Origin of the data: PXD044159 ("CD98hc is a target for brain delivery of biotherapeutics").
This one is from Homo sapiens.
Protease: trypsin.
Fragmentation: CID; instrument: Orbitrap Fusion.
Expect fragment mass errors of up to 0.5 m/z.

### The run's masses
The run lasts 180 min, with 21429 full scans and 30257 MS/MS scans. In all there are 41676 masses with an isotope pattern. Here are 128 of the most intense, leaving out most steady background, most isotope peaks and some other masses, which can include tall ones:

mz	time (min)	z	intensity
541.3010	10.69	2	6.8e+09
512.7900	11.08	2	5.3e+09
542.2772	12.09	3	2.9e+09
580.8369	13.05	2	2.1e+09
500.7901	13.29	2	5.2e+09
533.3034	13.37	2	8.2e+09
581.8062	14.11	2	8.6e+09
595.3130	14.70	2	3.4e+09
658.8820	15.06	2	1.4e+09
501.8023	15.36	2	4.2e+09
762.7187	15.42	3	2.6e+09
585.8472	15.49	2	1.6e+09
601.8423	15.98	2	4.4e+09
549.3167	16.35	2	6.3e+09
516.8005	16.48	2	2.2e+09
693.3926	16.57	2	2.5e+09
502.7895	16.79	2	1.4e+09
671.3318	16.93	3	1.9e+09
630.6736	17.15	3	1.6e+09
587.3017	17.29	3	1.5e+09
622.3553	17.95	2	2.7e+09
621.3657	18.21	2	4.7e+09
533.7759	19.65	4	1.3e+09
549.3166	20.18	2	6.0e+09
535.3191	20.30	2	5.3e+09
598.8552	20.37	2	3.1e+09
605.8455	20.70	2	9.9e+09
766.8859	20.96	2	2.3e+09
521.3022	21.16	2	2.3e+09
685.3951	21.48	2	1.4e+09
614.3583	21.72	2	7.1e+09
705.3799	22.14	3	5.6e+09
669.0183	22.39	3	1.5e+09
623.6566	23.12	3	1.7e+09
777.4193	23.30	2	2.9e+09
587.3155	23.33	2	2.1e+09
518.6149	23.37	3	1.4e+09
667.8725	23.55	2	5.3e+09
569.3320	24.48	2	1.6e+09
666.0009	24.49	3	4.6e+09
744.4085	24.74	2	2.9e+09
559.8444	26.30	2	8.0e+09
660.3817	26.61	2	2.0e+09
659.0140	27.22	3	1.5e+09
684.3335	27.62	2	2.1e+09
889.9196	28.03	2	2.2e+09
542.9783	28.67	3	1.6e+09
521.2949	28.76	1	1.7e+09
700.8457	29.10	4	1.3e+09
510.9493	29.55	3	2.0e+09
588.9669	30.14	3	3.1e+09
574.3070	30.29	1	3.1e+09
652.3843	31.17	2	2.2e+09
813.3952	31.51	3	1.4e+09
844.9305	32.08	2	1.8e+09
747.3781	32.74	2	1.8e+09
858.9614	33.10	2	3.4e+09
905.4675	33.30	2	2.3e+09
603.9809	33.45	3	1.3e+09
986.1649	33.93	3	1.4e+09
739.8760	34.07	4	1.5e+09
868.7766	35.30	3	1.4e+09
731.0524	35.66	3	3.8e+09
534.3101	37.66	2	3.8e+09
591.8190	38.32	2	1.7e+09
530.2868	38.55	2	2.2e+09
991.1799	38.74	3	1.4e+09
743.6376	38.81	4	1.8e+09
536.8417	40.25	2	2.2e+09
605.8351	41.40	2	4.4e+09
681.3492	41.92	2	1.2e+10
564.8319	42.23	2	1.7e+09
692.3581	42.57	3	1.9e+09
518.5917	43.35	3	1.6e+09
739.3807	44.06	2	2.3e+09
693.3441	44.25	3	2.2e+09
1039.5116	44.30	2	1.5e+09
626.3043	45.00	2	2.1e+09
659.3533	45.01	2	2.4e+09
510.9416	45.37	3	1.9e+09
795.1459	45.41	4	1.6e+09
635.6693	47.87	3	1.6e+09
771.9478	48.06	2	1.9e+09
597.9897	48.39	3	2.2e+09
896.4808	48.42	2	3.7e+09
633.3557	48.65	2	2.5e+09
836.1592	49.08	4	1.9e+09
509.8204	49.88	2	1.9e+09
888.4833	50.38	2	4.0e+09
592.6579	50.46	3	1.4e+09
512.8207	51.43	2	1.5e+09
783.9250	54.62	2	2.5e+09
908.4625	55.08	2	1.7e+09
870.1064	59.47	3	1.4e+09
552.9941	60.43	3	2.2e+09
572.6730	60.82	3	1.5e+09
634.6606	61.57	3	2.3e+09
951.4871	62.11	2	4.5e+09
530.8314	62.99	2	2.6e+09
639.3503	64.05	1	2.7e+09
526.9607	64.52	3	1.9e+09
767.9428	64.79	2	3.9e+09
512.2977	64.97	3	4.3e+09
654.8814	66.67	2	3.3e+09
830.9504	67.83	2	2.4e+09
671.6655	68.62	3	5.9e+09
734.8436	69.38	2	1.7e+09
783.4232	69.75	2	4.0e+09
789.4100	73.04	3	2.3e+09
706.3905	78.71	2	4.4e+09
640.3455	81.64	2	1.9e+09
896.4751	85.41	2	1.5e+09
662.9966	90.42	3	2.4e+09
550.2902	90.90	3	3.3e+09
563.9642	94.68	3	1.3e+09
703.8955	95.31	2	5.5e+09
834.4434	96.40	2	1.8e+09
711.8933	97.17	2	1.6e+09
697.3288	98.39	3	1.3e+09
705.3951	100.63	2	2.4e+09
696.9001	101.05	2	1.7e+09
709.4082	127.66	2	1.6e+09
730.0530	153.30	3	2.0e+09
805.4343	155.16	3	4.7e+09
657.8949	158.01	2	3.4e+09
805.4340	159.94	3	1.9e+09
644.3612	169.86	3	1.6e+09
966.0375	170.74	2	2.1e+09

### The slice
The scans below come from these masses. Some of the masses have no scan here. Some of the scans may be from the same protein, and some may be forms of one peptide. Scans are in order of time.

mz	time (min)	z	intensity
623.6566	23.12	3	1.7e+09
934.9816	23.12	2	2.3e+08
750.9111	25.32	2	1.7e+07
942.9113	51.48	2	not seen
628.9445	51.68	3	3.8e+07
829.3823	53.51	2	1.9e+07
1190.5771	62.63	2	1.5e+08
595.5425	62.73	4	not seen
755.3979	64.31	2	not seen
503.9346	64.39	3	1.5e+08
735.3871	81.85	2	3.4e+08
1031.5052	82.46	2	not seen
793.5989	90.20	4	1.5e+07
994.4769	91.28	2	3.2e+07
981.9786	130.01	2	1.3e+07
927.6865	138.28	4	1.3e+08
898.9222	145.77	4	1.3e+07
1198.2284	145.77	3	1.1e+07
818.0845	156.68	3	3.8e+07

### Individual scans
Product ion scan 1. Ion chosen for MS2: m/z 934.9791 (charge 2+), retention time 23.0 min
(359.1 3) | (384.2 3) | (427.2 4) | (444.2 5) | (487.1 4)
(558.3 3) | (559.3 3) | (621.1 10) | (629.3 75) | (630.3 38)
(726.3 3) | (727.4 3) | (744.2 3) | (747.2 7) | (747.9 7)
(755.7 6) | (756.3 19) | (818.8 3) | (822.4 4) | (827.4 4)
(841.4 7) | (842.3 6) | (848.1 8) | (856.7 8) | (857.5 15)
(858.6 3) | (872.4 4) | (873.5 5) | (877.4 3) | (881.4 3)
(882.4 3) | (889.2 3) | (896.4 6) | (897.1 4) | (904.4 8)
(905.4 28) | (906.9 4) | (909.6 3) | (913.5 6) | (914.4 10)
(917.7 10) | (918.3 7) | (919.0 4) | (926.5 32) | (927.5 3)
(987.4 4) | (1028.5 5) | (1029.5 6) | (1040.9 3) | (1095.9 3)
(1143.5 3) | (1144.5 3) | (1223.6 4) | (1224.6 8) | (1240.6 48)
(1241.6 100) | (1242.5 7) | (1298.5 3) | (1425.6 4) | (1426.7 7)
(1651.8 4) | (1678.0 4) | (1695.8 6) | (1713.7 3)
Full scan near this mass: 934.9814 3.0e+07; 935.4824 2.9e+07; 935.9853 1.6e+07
Plausible peptides:
  [+229.1629]-EQAWQRPDGQPATR (confident)
Protein: Basement membrane-specific heparan sulfate proteoglycan core protein (HSPG2, P98160)
Peak annotations:
b1	359.1
y4-NH3	427.2
y4	444.2
b2	487.1
b3	558.3
b8²⁺	621.1
y6	629.3
y6 M+1	630.3
y13²⁺	756.3
y8	841.4
b13²⁺	848.1
b5	872.4
b6	1028.5
b8-NH3	1223.6
b8	1240.6
b10	1425.6

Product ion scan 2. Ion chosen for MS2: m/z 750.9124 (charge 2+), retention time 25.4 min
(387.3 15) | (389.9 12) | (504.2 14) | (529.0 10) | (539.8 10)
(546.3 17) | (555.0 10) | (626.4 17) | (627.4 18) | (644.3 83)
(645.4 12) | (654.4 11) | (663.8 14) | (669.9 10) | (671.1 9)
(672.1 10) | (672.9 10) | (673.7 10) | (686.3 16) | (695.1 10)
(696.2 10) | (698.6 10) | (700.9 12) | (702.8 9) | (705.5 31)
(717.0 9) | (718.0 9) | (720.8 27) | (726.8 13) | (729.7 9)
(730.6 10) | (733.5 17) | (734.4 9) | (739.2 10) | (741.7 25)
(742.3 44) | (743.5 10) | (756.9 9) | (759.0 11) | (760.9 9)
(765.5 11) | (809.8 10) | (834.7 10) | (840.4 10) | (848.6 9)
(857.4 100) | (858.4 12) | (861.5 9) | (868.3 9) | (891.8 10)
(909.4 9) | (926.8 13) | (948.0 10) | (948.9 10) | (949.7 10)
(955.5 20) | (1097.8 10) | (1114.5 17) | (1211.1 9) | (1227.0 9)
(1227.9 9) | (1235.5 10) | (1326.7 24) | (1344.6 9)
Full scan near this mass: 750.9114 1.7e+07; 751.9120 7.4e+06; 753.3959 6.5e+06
Plausible peptides:
  [+229.1629]-C[+57.0215]RPVN[+0.9840]QEIVR (confident)
Protein: Basement membrane-specific heparan sulfate proteoglycan core protein (HSPG2, P98160)
Peak annotations:
y3	387.3
b2	546.3
y5	644.3
y5 M+1	645.4
b5-NH3 or y7-H2O	840.4
b5	857.4
y7	858.4
y8	955.5
b7	1114.5
b9	1326.7

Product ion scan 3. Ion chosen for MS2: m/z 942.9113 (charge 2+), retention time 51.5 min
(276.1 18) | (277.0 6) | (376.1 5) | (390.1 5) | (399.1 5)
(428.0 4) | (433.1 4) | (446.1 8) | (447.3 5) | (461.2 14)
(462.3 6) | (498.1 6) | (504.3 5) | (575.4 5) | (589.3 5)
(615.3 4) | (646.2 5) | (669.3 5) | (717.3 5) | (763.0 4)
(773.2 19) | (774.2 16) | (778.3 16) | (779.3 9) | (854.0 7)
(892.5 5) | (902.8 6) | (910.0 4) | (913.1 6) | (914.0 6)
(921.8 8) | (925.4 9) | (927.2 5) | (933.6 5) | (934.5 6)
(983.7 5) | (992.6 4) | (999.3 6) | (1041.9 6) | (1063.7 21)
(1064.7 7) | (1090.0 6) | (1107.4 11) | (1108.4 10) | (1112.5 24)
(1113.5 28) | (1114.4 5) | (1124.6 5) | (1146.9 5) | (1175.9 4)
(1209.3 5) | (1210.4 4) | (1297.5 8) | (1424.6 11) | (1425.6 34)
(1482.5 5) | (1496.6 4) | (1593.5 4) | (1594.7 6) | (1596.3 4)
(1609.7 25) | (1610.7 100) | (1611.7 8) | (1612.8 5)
Plausible peptides:
  [+229.1629]-C[+57.0215]APGYYGNPSQGQPC[+57.0215] (confident)
Protein: Basement membrane-specific heparan sulfate proteoglycan core protein (HSPG2, P98160)
Peak annotations:
y2	276.1
b1	390.1
a2	433.1
b2 or y4	461.2
y5	589.3
b4	615.3
y7	773.2
b5	778.3
b5 M+1	779.3
y10	1107.4
b8	1112.5
y13 or b11	1424.6
b13	1609.7

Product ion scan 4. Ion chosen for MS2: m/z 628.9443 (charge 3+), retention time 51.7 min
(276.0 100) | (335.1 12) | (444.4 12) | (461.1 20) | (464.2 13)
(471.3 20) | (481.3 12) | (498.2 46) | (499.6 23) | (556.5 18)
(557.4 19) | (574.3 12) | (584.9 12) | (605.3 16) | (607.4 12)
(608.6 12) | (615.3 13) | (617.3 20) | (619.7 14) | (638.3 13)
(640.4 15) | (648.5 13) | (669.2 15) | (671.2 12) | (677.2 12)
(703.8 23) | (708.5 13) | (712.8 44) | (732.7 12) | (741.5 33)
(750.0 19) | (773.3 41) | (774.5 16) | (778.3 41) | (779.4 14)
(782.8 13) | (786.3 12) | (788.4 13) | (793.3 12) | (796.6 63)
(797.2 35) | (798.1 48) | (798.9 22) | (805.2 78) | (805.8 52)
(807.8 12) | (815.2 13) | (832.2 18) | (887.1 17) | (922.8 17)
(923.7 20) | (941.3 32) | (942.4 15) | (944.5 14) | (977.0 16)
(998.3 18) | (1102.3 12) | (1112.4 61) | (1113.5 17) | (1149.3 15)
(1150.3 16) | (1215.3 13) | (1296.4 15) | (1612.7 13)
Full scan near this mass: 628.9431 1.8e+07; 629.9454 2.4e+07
Same neutral mass as scan 3, at another charge and at about the same time. The peaks in common include scan 3's b4, b5, b8, y2 and y7.
Plausible peptides:
  [+229.1629]-C[+57.0215]APGYYGNPSQGQPC[+57.0215] (confident)
Protein: Basement membrane-specific heparan sulfate proteoglycan core protein (HSPG2, P98160)
Peak annotations:
y2	276.0
y4 or b2	461.1
b6²⁺	471.3
b7²⁺	499.6
b9²⁺	605.3
b4	615.3
b11-H2O²⁺ or y13-H2O²⁺	703.8
b11²⁺	712.8
b12²⁺	741.5
y7	773.3
b5	778.3
b5 M+1	779.4
b13-H2O²⁺	796.6
b13²⁺	805.2
b6	941.3
b6 M+1	942.4
b7	998.3
b8	1112.4
b8 M+1	1113.5
b10	1296.4

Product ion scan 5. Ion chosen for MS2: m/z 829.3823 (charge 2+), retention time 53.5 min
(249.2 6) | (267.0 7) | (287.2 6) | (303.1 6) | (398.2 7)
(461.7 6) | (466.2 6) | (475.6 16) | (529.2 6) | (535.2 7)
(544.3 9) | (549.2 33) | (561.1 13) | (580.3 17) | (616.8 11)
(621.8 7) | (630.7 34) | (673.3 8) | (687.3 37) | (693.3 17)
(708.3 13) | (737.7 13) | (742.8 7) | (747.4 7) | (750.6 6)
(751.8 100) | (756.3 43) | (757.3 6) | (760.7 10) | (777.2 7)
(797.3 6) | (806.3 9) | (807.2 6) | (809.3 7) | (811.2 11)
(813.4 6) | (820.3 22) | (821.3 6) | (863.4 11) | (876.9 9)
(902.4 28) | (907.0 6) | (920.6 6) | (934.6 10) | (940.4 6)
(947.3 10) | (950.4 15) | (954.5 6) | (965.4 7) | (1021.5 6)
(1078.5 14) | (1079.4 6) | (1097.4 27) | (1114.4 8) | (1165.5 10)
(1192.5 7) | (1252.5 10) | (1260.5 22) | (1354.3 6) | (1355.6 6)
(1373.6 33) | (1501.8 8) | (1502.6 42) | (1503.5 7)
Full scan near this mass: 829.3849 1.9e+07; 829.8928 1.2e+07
Plausible peptides:
  [+229.1629]-GPC[+57.0215]PDGHFYLEH (confident)
Protein: Basement membrane-specific heparan sulfate proteoglycan core protein (HSPG2, P98160)
Peak annotations:
y2-H2O	267.0
b1	287.2
y3	398.2
b7²⁺	475.6
b3	544.3
b8²⁺	549.2
y4	561.1
b9²⁺	630.7
b10²⁺	687.3
y5	708.3
b11²⁺	751.8
b5	756.3
b5 M+1	757.3
b6	813.4
precursor-H2O²⁺	820.3
y7	902.4
b7	950.4
b8	1097.4
y9	1114.4
b9	1260.5
b10-H2O	1355.6
b10	1373.6
b11	1502.6
b11 M+1	1503.5

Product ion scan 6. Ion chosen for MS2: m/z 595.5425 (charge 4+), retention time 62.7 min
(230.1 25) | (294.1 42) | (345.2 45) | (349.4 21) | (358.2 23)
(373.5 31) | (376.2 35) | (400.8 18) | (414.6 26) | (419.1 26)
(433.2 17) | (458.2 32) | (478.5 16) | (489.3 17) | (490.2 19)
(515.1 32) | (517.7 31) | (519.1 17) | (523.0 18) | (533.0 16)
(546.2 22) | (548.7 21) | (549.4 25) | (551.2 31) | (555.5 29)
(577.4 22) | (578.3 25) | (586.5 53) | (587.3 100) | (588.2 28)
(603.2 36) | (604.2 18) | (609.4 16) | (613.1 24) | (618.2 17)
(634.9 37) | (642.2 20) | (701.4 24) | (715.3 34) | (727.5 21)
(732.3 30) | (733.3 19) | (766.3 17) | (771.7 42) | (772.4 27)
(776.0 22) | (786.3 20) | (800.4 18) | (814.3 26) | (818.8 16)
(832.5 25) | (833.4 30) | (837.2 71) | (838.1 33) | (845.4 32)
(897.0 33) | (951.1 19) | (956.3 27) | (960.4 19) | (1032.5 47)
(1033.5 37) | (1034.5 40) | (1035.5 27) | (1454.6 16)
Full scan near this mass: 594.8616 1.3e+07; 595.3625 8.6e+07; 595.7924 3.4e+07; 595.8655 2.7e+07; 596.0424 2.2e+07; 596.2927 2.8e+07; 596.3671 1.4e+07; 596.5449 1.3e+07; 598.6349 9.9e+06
Plausible peptides:
  [+229.1629]-C[+57.0215]ESC[+57.0215]APGYEGNPIQPGGK[+229.1629] (confident)
Protein: Basement membrane-specific heparan sulfate proteoglycan core protein (HSPG2, P98160)
Peak annotations:
y4²⁺	294.1
y5²⁺ or y1-H2O	358.2
y1	376.2
y2	433.2
y3	490.2
b2	519.1
y9²⁺	548.7
a3	578.3
y4	587.3
y4 M+1	588.2
y10²⁺	613.1
b9²⁺	642.2
y5	715.3
b4	766.3
y13²⁺	771.7
b13²⁺	833.4
b5	837.2
b5 M+1	838.1
b14²⁺	897.0
b11	1454.6

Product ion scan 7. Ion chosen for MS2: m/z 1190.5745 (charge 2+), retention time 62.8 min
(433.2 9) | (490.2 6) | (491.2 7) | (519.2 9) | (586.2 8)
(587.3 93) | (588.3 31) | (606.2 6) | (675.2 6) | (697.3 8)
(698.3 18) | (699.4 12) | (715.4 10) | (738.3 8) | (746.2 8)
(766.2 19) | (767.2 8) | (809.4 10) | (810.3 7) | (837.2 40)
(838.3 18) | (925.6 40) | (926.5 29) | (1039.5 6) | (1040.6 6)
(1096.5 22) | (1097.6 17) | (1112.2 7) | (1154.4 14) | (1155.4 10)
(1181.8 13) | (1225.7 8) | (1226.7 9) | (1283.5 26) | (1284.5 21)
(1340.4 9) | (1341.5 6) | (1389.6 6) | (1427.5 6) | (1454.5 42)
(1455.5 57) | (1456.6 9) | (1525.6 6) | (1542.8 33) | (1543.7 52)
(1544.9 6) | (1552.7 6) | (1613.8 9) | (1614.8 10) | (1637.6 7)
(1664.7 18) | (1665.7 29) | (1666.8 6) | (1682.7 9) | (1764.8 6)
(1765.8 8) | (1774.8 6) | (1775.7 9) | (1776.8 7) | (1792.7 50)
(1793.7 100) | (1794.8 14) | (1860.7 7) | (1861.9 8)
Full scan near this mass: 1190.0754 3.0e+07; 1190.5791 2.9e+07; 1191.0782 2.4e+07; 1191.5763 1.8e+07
Compared with scan 6, the neutral mass is about 0.99 Da heavier. Recurring here: that scan's b2, b4, b5, y2, y3, y4 and y5.
Plausible peptides:
  [+229.1629]-C[+57.0215]ESC[+57.0215]APGYEGN[+0.9840]PIQPGGK[+229.1629] (probable)
Protein: Basement membrane-specific heparan sulfate proteoglycan core protein (HSPG2, P98160)
Peak annotations:
y2	433.2
y3	490.2
a2	491.2
b2	519.2
y4	587.3
y4 M+1	588.3
b3	606.2
y5-H2O	697.3
y5-NH3	698.3
y5	715.4
a4	738.3
b4	766.2
b4 M+1	767.2
a5	809.4
b5	837.2
b5 M+1	838.3
y7	925.6
y7 M+1	926.5
y8	1040.6
y9	1097.6
b8	1154.4
b8 M+1	1155.4
precursor-H2O²⁺	1181.8
y10	1226.7
b9	1283.5
b9 M+1	1284.5
b10	1340.4
b10 M+1	1341.5
y11	1389.6
a11	1427.5
b11	1455.5
b11 M+1	1456.6
y13-H2O	1525.6
y13	1543.7
y13 M+1	1544.9
b12	1552.7
y14	1614.8
a13	1637.6
b13	1665.7
b13 M+1	1666.8
a14	1765.8
y15	1774.8
b14-H2O	1775.7
b14	1793.7
b14 M+1	1794.8
y16	1861.9

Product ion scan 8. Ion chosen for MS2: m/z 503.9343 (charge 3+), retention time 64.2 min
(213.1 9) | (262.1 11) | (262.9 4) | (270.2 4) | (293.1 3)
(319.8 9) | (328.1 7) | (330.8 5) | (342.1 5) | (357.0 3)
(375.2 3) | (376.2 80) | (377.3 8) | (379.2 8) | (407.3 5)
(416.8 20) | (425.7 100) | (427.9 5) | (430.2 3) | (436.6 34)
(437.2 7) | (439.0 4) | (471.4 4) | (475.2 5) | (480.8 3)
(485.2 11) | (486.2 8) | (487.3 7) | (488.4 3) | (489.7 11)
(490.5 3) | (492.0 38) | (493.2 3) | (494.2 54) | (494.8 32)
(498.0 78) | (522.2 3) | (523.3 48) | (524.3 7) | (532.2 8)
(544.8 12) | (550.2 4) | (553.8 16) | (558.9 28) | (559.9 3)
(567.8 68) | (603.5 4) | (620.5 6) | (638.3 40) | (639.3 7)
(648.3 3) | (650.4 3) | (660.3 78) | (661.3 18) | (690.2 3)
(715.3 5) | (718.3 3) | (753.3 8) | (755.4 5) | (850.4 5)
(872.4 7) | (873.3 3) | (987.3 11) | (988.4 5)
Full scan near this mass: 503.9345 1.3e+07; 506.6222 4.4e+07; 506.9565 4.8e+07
Plausible peptides:
  LRFDQPDDFK[+229.1629] (confident)
Protein: Basement membrane-specific heparan sulfate proteoglycan core protein (HSPG2, P98160)
Peak annotations:
y2²⁺	262.1
b2	270.2
y3²⁺	319.8
b5²⁺	330.8
y1	376.2
b6²⁺	379.2
y5-H2O²⁺	416.8
y5²⁺	425.7
b7²⁺	436.6
b8-H2O²⁺	485.2
y6²⁺	489.7
b8²⁺	494.2
precursor-H2O³⁺	498.0
y2	523.3
y2 M+1	524.3
b4	532.2
b9-H2O²⁺	558.9
b9²⁺	567.8
y3	638.3
y3 M+1	639.3
b5	660.3
b5 M+1	661.3
y4	753.3
y5	850.4
b7	872.4
b7 M+1	873.3
b8	987.3
b8 M+1	988.4

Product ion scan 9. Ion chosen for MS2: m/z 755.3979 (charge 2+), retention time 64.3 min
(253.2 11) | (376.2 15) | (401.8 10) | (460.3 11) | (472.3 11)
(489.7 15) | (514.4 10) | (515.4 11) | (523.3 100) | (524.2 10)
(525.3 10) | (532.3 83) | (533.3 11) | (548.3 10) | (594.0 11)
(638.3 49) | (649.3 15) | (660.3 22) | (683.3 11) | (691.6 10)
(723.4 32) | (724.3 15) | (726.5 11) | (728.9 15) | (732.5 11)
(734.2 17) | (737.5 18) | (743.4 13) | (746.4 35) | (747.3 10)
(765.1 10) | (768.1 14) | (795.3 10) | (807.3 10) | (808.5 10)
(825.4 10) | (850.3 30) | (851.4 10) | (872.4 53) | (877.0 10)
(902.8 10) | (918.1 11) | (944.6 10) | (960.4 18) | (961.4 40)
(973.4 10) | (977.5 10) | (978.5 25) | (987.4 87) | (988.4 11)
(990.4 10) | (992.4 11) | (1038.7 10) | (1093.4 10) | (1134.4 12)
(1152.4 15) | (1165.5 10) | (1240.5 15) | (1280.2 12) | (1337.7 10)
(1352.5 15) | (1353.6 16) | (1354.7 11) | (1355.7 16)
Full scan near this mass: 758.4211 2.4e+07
The same neutral mass as scan 8, in a different charge state and at about the same time. Recurring here: that scan's b5, b7, b8, y1, y2, y3, y5 and y6²⁺.
Plausible peptides:
  LRFDQPDDFK[+229.1629] (confident)
Protein: Basement membrane-specific heparan sulfate proteoglycan core protein (HSPG2, P98160)
Peak annotations:
y1	376.2
y6²⁺	489.7
y2	523.3
y2 M+1	524.2
b4	532.3
b4 M+1	533.3
y3	638.3
b5	660.3
precursor-H2O²⁺	746.4
y5	850.3
y5 M+1	851.4
b7	872.4
y6-H2O	960.4
y6-NH3	961.4
y6	978.5
b8	987.4
b8 M+1	988.4
y7	1093.4
b9	1134.4
y8	1240.5

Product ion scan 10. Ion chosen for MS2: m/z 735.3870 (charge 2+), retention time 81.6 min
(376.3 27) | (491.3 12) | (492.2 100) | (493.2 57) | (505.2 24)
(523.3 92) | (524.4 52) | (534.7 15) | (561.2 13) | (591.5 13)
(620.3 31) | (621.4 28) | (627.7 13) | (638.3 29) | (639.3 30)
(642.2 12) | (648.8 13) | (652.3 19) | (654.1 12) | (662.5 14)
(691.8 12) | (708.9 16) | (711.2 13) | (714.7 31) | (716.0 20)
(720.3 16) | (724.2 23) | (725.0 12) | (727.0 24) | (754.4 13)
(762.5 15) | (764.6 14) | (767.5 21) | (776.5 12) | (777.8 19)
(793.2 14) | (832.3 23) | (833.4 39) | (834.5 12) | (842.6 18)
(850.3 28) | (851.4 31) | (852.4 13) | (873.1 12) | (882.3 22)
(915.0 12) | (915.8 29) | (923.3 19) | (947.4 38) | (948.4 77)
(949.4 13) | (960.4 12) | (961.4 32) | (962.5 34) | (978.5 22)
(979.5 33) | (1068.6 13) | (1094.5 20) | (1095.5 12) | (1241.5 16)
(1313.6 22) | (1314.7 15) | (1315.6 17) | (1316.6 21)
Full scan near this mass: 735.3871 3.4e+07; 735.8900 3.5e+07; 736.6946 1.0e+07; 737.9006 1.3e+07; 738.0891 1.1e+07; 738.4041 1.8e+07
Compared with scan 8, the neutral mass is about 40.02 Da lighter. Recurring here: scan 8's y1, y2, y3 and y5. Moved by the same mass: that scan's b4 to 492.2 (b2 here), b5 to 620.3 (b3 here), b7 to 832.3 (b5 here), b8 to 947.4 (b6 here).
Plausible peptides:
  [+229.1629]-FDQPDDFK[+229.1629] (probable)
Protein: Basement membrane-specific heparan sulfate proteoglycan core protein (HSPG2, P98160)
Peak annotations:
y1	376.3
b2	492.2
y2-H2O	505.2
y2	523.3
b3	620.3
y3	638.3
b5	832.3
y5-NH3	833.4
y5-NH3 M+1	834.5
y5	850.3
b6	947.4
y6-NH3	961.4
y6	978.5
b7	1094.5
b7 M+1	1095.5

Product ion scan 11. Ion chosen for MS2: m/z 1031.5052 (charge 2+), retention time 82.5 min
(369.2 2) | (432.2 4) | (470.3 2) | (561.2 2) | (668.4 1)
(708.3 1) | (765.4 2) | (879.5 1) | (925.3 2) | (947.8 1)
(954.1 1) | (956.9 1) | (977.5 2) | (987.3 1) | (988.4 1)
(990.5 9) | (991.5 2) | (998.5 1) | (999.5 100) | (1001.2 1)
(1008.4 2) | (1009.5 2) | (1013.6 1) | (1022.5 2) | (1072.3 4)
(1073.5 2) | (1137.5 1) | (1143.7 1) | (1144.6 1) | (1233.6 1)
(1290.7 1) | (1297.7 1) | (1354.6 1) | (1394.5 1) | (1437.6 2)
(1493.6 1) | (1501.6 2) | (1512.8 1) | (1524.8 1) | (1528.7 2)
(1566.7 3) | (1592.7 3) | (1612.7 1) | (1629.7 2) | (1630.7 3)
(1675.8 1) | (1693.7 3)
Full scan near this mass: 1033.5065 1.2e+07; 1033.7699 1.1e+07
Plausible peptides:
  [+229.1629]-SDEFGC[+57.0215]M[+15.9949]PPQVVTPPR (probable)
Protein: Basement membrane-specific heparan sulfate proteoglycan core protein (HSPG2, P98160)
Peak annotations:
y3	369.2
b2	432.2
y4	470.3
y6	668.4
y9	990.5
y9 M+1	991.5
precursor-H2O²⁺	1022.5
b7	1072.3
b7 M+1	1073.5
b12	1592.7
y14	1630.7
b13	1693.7

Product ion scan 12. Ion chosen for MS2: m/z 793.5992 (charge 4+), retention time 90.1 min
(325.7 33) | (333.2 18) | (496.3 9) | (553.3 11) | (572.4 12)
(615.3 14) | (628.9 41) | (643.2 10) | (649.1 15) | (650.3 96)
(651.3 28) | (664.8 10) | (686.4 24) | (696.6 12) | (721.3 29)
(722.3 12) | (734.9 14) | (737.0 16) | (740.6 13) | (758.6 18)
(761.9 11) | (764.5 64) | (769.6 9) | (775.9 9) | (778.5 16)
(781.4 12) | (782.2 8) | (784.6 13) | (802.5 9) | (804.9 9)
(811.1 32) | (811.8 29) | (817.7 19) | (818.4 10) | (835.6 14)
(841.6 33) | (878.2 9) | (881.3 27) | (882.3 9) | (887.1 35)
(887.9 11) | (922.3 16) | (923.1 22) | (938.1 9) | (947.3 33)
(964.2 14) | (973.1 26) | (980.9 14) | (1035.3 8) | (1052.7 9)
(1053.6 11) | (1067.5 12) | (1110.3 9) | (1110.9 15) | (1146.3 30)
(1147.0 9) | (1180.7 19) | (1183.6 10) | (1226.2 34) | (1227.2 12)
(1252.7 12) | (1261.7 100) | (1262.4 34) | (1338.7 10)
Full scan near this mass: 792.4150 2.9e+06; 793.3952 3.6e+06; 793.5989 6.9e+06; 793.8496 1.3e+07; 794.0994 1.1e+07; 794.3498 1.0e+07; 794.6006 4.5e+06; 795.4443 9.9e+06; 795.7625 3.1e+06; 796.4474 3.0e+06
Plausible peptides:
  [+229.1629]-RFSDTC[+57.0215]FLDTDGQATC[+57.0215]DAC[+57.0215]APGYTGR (confident)
Protein: Basement membrane-specific heparan sulfate proteoglycan core protein (HSPG2, P98160)
Peak annotations:
y6²⁺	325.7
y3	333.2
y4	496.3
y5	553.3
b7²⁺	572.4
b8²⁺	628.9
y6	650.3
y6 M+1	651.3
y12²⁺	664.8
b9²⁺	686.4
y7	721.3
y7 M+1	722.3
b10²⁺	737.0
y14²⁺	764.5
b5-H2O	818.4
y8	881.3
y8 M+1	882.3
b13²⁺	887.1
b14²⁺	922.3
b15-H2O²⁺	964.2
b15²⁺	973.1
y10	1067.5
b17²⁺	1110.9
b18²⁺	1146.3
b19²⁺	1226.2
b20-H2O²⁺	1252.7
b20²⁺	1261.7
b22²⁺	1338.7

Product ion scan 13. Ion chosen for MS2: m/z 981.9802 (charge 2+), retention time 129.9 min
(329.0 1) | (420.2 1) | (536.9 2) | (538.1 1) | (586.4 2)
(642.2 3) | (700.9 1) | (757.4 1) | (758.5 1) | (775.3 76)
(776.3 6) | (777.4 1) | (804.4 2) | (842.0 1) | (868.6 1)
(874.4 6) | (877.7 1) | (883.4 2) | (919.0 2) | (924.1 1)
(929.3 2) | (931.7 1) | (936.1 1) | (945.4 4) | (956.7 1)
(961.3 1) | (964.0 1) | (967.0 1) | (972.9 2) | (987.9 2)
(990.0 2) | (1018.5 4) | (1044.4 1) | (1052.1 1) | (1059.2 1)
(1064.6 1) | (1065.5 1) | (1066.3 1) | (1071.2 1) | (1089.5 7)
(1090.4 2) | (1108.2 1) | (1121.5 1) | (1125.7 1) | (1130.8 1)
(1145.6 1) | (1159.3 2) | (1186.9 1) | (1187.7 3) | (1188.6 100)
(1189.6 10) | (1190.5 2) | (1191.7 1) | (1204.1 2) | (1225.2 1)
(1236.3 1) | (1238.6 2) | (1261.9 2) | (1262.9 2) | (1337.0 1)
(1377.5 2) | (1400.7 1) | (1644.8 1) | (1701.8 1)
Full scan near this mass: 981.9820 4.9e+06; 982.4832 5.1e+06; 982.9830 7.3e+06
Plausible peptides:
  [+229.1629]-VSGISMDVAVPEETGQD (confident)
Protein: Basement membrane-specific heparan sulfate proteoglycan core protein (HSPG2, P98160)
Peak annotations:
y7	775.3
y7 M+1	776.3
y8	874.4
y9	945.4
b8	1018.5
b9	1089.5
b9 M+1	1090.4
y11	1159.3
b10	1188.6
b10 M+1	1189.6
y13	1377.5

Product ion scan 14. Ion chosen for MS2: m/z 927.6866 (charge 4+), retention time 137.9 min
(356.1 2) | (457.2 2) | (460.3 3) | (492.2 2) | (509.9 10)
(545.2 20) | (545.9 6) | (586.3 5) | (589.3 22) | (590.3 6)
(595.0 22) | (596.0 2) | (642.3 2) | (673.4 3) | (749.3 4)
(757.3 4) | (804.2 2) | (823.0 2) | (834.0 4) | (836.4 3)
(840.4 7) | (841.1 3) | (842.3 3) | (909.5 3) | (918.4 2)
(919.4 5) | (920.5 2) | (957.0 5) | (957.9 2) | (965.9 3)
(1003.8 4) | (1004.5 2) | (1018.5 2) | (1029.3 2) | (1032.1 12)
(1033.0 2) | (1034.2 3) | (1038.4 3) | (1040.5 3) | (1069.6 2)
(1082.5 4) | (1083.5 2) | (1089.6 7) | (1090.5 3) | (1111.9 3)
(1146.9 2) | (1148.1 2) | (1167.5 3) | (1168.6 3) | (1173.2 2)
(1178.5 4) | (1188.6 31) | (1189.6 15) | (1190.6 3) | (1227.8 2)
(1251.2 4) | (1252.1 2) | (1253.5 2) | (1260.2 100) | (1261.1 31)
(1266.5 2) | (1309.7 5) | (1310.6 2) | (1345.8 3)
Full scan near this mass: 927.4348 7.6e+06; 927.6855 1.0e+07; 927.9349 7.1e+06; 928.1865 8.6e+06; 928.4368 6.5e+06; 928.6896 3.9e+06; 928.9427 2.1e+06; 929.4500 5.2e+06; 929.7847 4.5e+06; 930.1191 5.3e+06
Plausible peptides:
  [+229.1629]-VSGISMDVAVPEETGQDPALEVEQC[+57.0215]SC[+57.0215]PPGYR selected as M+1 (probable)
Protein: Basement membrane-specific heparan sulfate proteoglycan core protein (HSPG2, P98160)
Peak annotations:
y4	492.2
b8²⁺	509.9
b9²⁺	545.2
b4	586.3
y5	589.3
y5 M+1	590.3
b10²⁺	595.0
b5	673.4
y6	749.3
y7	836.4
b7	919.4
b7 M+1	920.5
b8	1018.5
y18²⁺	1032.1
y19²⁺	1082.5
b9	1089.6
b9 M+1	1090.5
b10	1188.6
b10 M+1	1189.6
y10	1253.5
y22²⁺	1260.2
y23²⁺	1309.7

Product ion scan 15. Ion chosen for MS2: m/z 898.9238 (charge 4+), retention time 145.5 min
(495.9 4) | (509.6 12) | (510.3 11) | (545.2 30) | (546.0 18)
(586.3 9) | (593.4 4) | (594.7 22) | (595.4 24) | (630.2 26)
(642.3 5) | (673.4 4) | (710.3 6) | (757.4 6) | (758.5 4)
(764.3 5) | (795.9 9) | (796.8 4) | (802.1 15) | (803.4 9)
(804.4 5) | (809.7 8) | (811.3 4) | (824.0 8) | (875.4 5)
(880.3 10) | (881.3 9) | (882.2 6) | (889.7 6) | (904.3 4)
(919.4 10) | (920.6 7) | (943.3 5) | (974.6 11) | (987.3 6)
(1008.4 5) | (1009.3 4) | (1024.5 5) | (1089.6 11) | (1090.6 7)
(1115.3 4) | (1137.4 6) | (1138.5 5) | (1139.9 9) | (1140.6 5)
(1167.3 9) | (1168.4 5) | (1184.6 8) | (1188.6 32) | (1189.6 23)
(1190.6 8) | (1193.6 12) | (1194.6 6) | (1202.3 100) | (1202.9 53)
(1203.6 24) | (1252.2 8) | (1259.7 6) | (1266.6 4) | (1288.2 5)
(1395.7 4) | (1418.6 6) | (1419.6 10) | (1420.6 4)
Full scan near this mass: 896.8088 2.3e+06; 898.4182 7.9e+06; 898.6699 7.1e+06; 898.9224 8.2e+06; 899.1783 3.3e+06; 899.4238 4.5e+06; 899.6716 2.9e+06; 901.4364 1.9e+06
Plausible peptides:
  [+229.1629]-VSGISMDVAVPEETGQDPALEVEQCSCPPGYR (probable)
Protein: Basement membrane-specific heparan sulfate proteoglycan core protein (HSPG2, P98160)
Peak annotations:
b9²⁺	545.2
b4	586.3
b5	673.4
b7	919.4
b7 M+1	920.6
b9	1089.6
b9 M+1	1090.6
b10	1188.6
b10 M+1	1189.6
y22²⁺	1202.9
y24²⁺	1288.2

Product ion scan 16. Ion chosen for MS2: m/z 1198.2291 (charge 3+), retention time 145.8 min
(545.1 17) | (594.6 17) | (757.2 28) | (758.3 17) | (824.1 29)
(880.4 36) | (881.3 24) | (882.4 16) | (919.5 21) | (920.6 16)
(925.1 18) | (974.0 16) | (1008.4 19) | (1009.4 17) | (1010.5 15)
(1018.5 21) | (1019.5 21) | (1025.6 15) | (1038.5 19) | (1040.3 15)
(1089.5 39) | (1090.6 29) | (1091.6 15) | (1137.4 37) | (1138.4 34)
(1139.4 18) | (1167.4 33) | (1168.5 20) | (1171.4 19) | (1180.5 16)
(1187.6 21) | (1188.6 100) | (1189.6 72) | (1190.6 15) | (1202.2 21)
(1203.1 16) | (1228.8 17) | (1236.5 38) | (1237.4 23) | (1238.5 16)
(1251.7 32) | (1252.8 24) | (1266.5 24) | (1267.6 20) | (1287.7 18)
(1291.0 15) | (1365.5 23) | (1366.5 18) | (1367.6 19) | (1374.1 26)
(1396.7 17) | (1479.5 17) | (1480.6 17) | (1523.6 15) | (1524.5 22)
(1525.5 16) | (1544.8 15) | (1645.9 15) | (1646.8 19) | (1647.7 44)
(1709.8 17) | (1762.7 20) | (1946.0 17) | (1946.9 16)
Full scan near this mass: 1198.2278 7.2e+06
The same neutral mass as scan 15, in a different charge state and at about the same time. Recurring here: scan 15's b7, b9 and b10.
Plausible peptides:
  [+229.1629]-VSGISMDVAVPEETGQDPALEVEQCSCPPGYR (probable)
Protein: Basement membrane-specific heparan sulfate proteoglycan core protein (HSPG2, P98160)
Peak annotations:
b7	919.5
b8	1018.5
y19²⁺	1025.6
b9	1089.5
b9 M+1	1090.6
b10	1188.6
b10 M+1	1189.6
y12	1367.6
b12-H2O	1396.7
b31²⁺	1709.8

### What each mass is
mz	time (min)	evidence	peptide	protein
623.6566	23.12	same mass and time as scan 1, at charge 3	[+229.1629]-EQAWQRPDGQPATR	HSPG2
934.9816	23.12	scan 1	[+229.1629]-EQAWQRPDGQPATR	HSPG2
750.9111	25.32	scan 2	[+229.1629]-C[+57.0215]RPVN[+0.9840]QEIVR	HSPG2
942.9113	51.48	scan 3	[+229.1629]-C[+57.0215]APGYYGNPSQGQPC[+57.0215]	HSPG2
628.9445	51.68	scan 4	[+229.1629]-C[+57.0215]APGYYGNPSQGQPC[+57.0215]	HSPG2
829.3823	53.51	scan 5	[+229.1629]-GPC[+57.0215]PDGHFYLEH	HSPG2
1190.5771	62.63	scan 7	[+229.1629]-C[+57.0215]ESC[+57.0215]APGYEGN[+0.9840]PIQPGGK[+229.1629]	HSPG2
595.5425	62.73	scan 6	[+229.1629]-C[+57.0215]ESC[+57.0215]APGYEGNPIQPGGK[+229.1629]	HSPG2
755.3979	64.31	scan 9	LRFDQPDDFK[+229.1629]	HSPG2
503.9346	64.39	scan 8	LRFDQPDDFK[+229.1629]	HSPG2
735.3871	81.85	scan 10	[+229.1629]-FDQPDDFK[+229.1629]	HSPG2
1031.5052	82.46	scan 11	[+229.1629]-SDEFGC[+57.0215]M[+15.9949]PPQVVTPPR	HSPG2
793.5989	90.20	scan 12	[+229.1629]-RFSDTC[+57.0215]FLDTDGQATC[+57.0215]DAC[+57.0215]APGYTGR	HSPG2
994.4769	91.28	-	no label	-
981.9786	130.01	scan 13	[+229.1629]-VSGISMDVAVPEETGQD	HSPG2
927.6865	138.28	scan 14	[+229.1629]-VSGISMDVAVPEETGQDPALEVEQC[+57.0215]SC[+57.0215]PPGYR selected as M+1	HSPG2
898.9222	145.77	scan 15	[+229.1629]-VSGISMDVAVPEETGQDPALEVEQCSCPPGYR	HSPG2
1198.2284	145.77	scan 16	[+229.1629]-VSGISMDVAVPEETGQDPALEVEQCSCPPGYR	HSPG2
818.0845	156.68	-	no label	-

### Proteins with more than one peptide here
- Scans 1, 2, 3, 4, 5, 6, 7, 8, 9, 10, 11, 12, 13, 14, 15 and 16: 11 peptides of Basement membrane-specific heparan sulfate proteoglycan core protein (HSPG2, P98160). These scans cover residues 398-413, 503-514, 542-551, 824-849, 851-878, 1061-1074, 1102-1133 and 1249-1263 of its 4391 residues.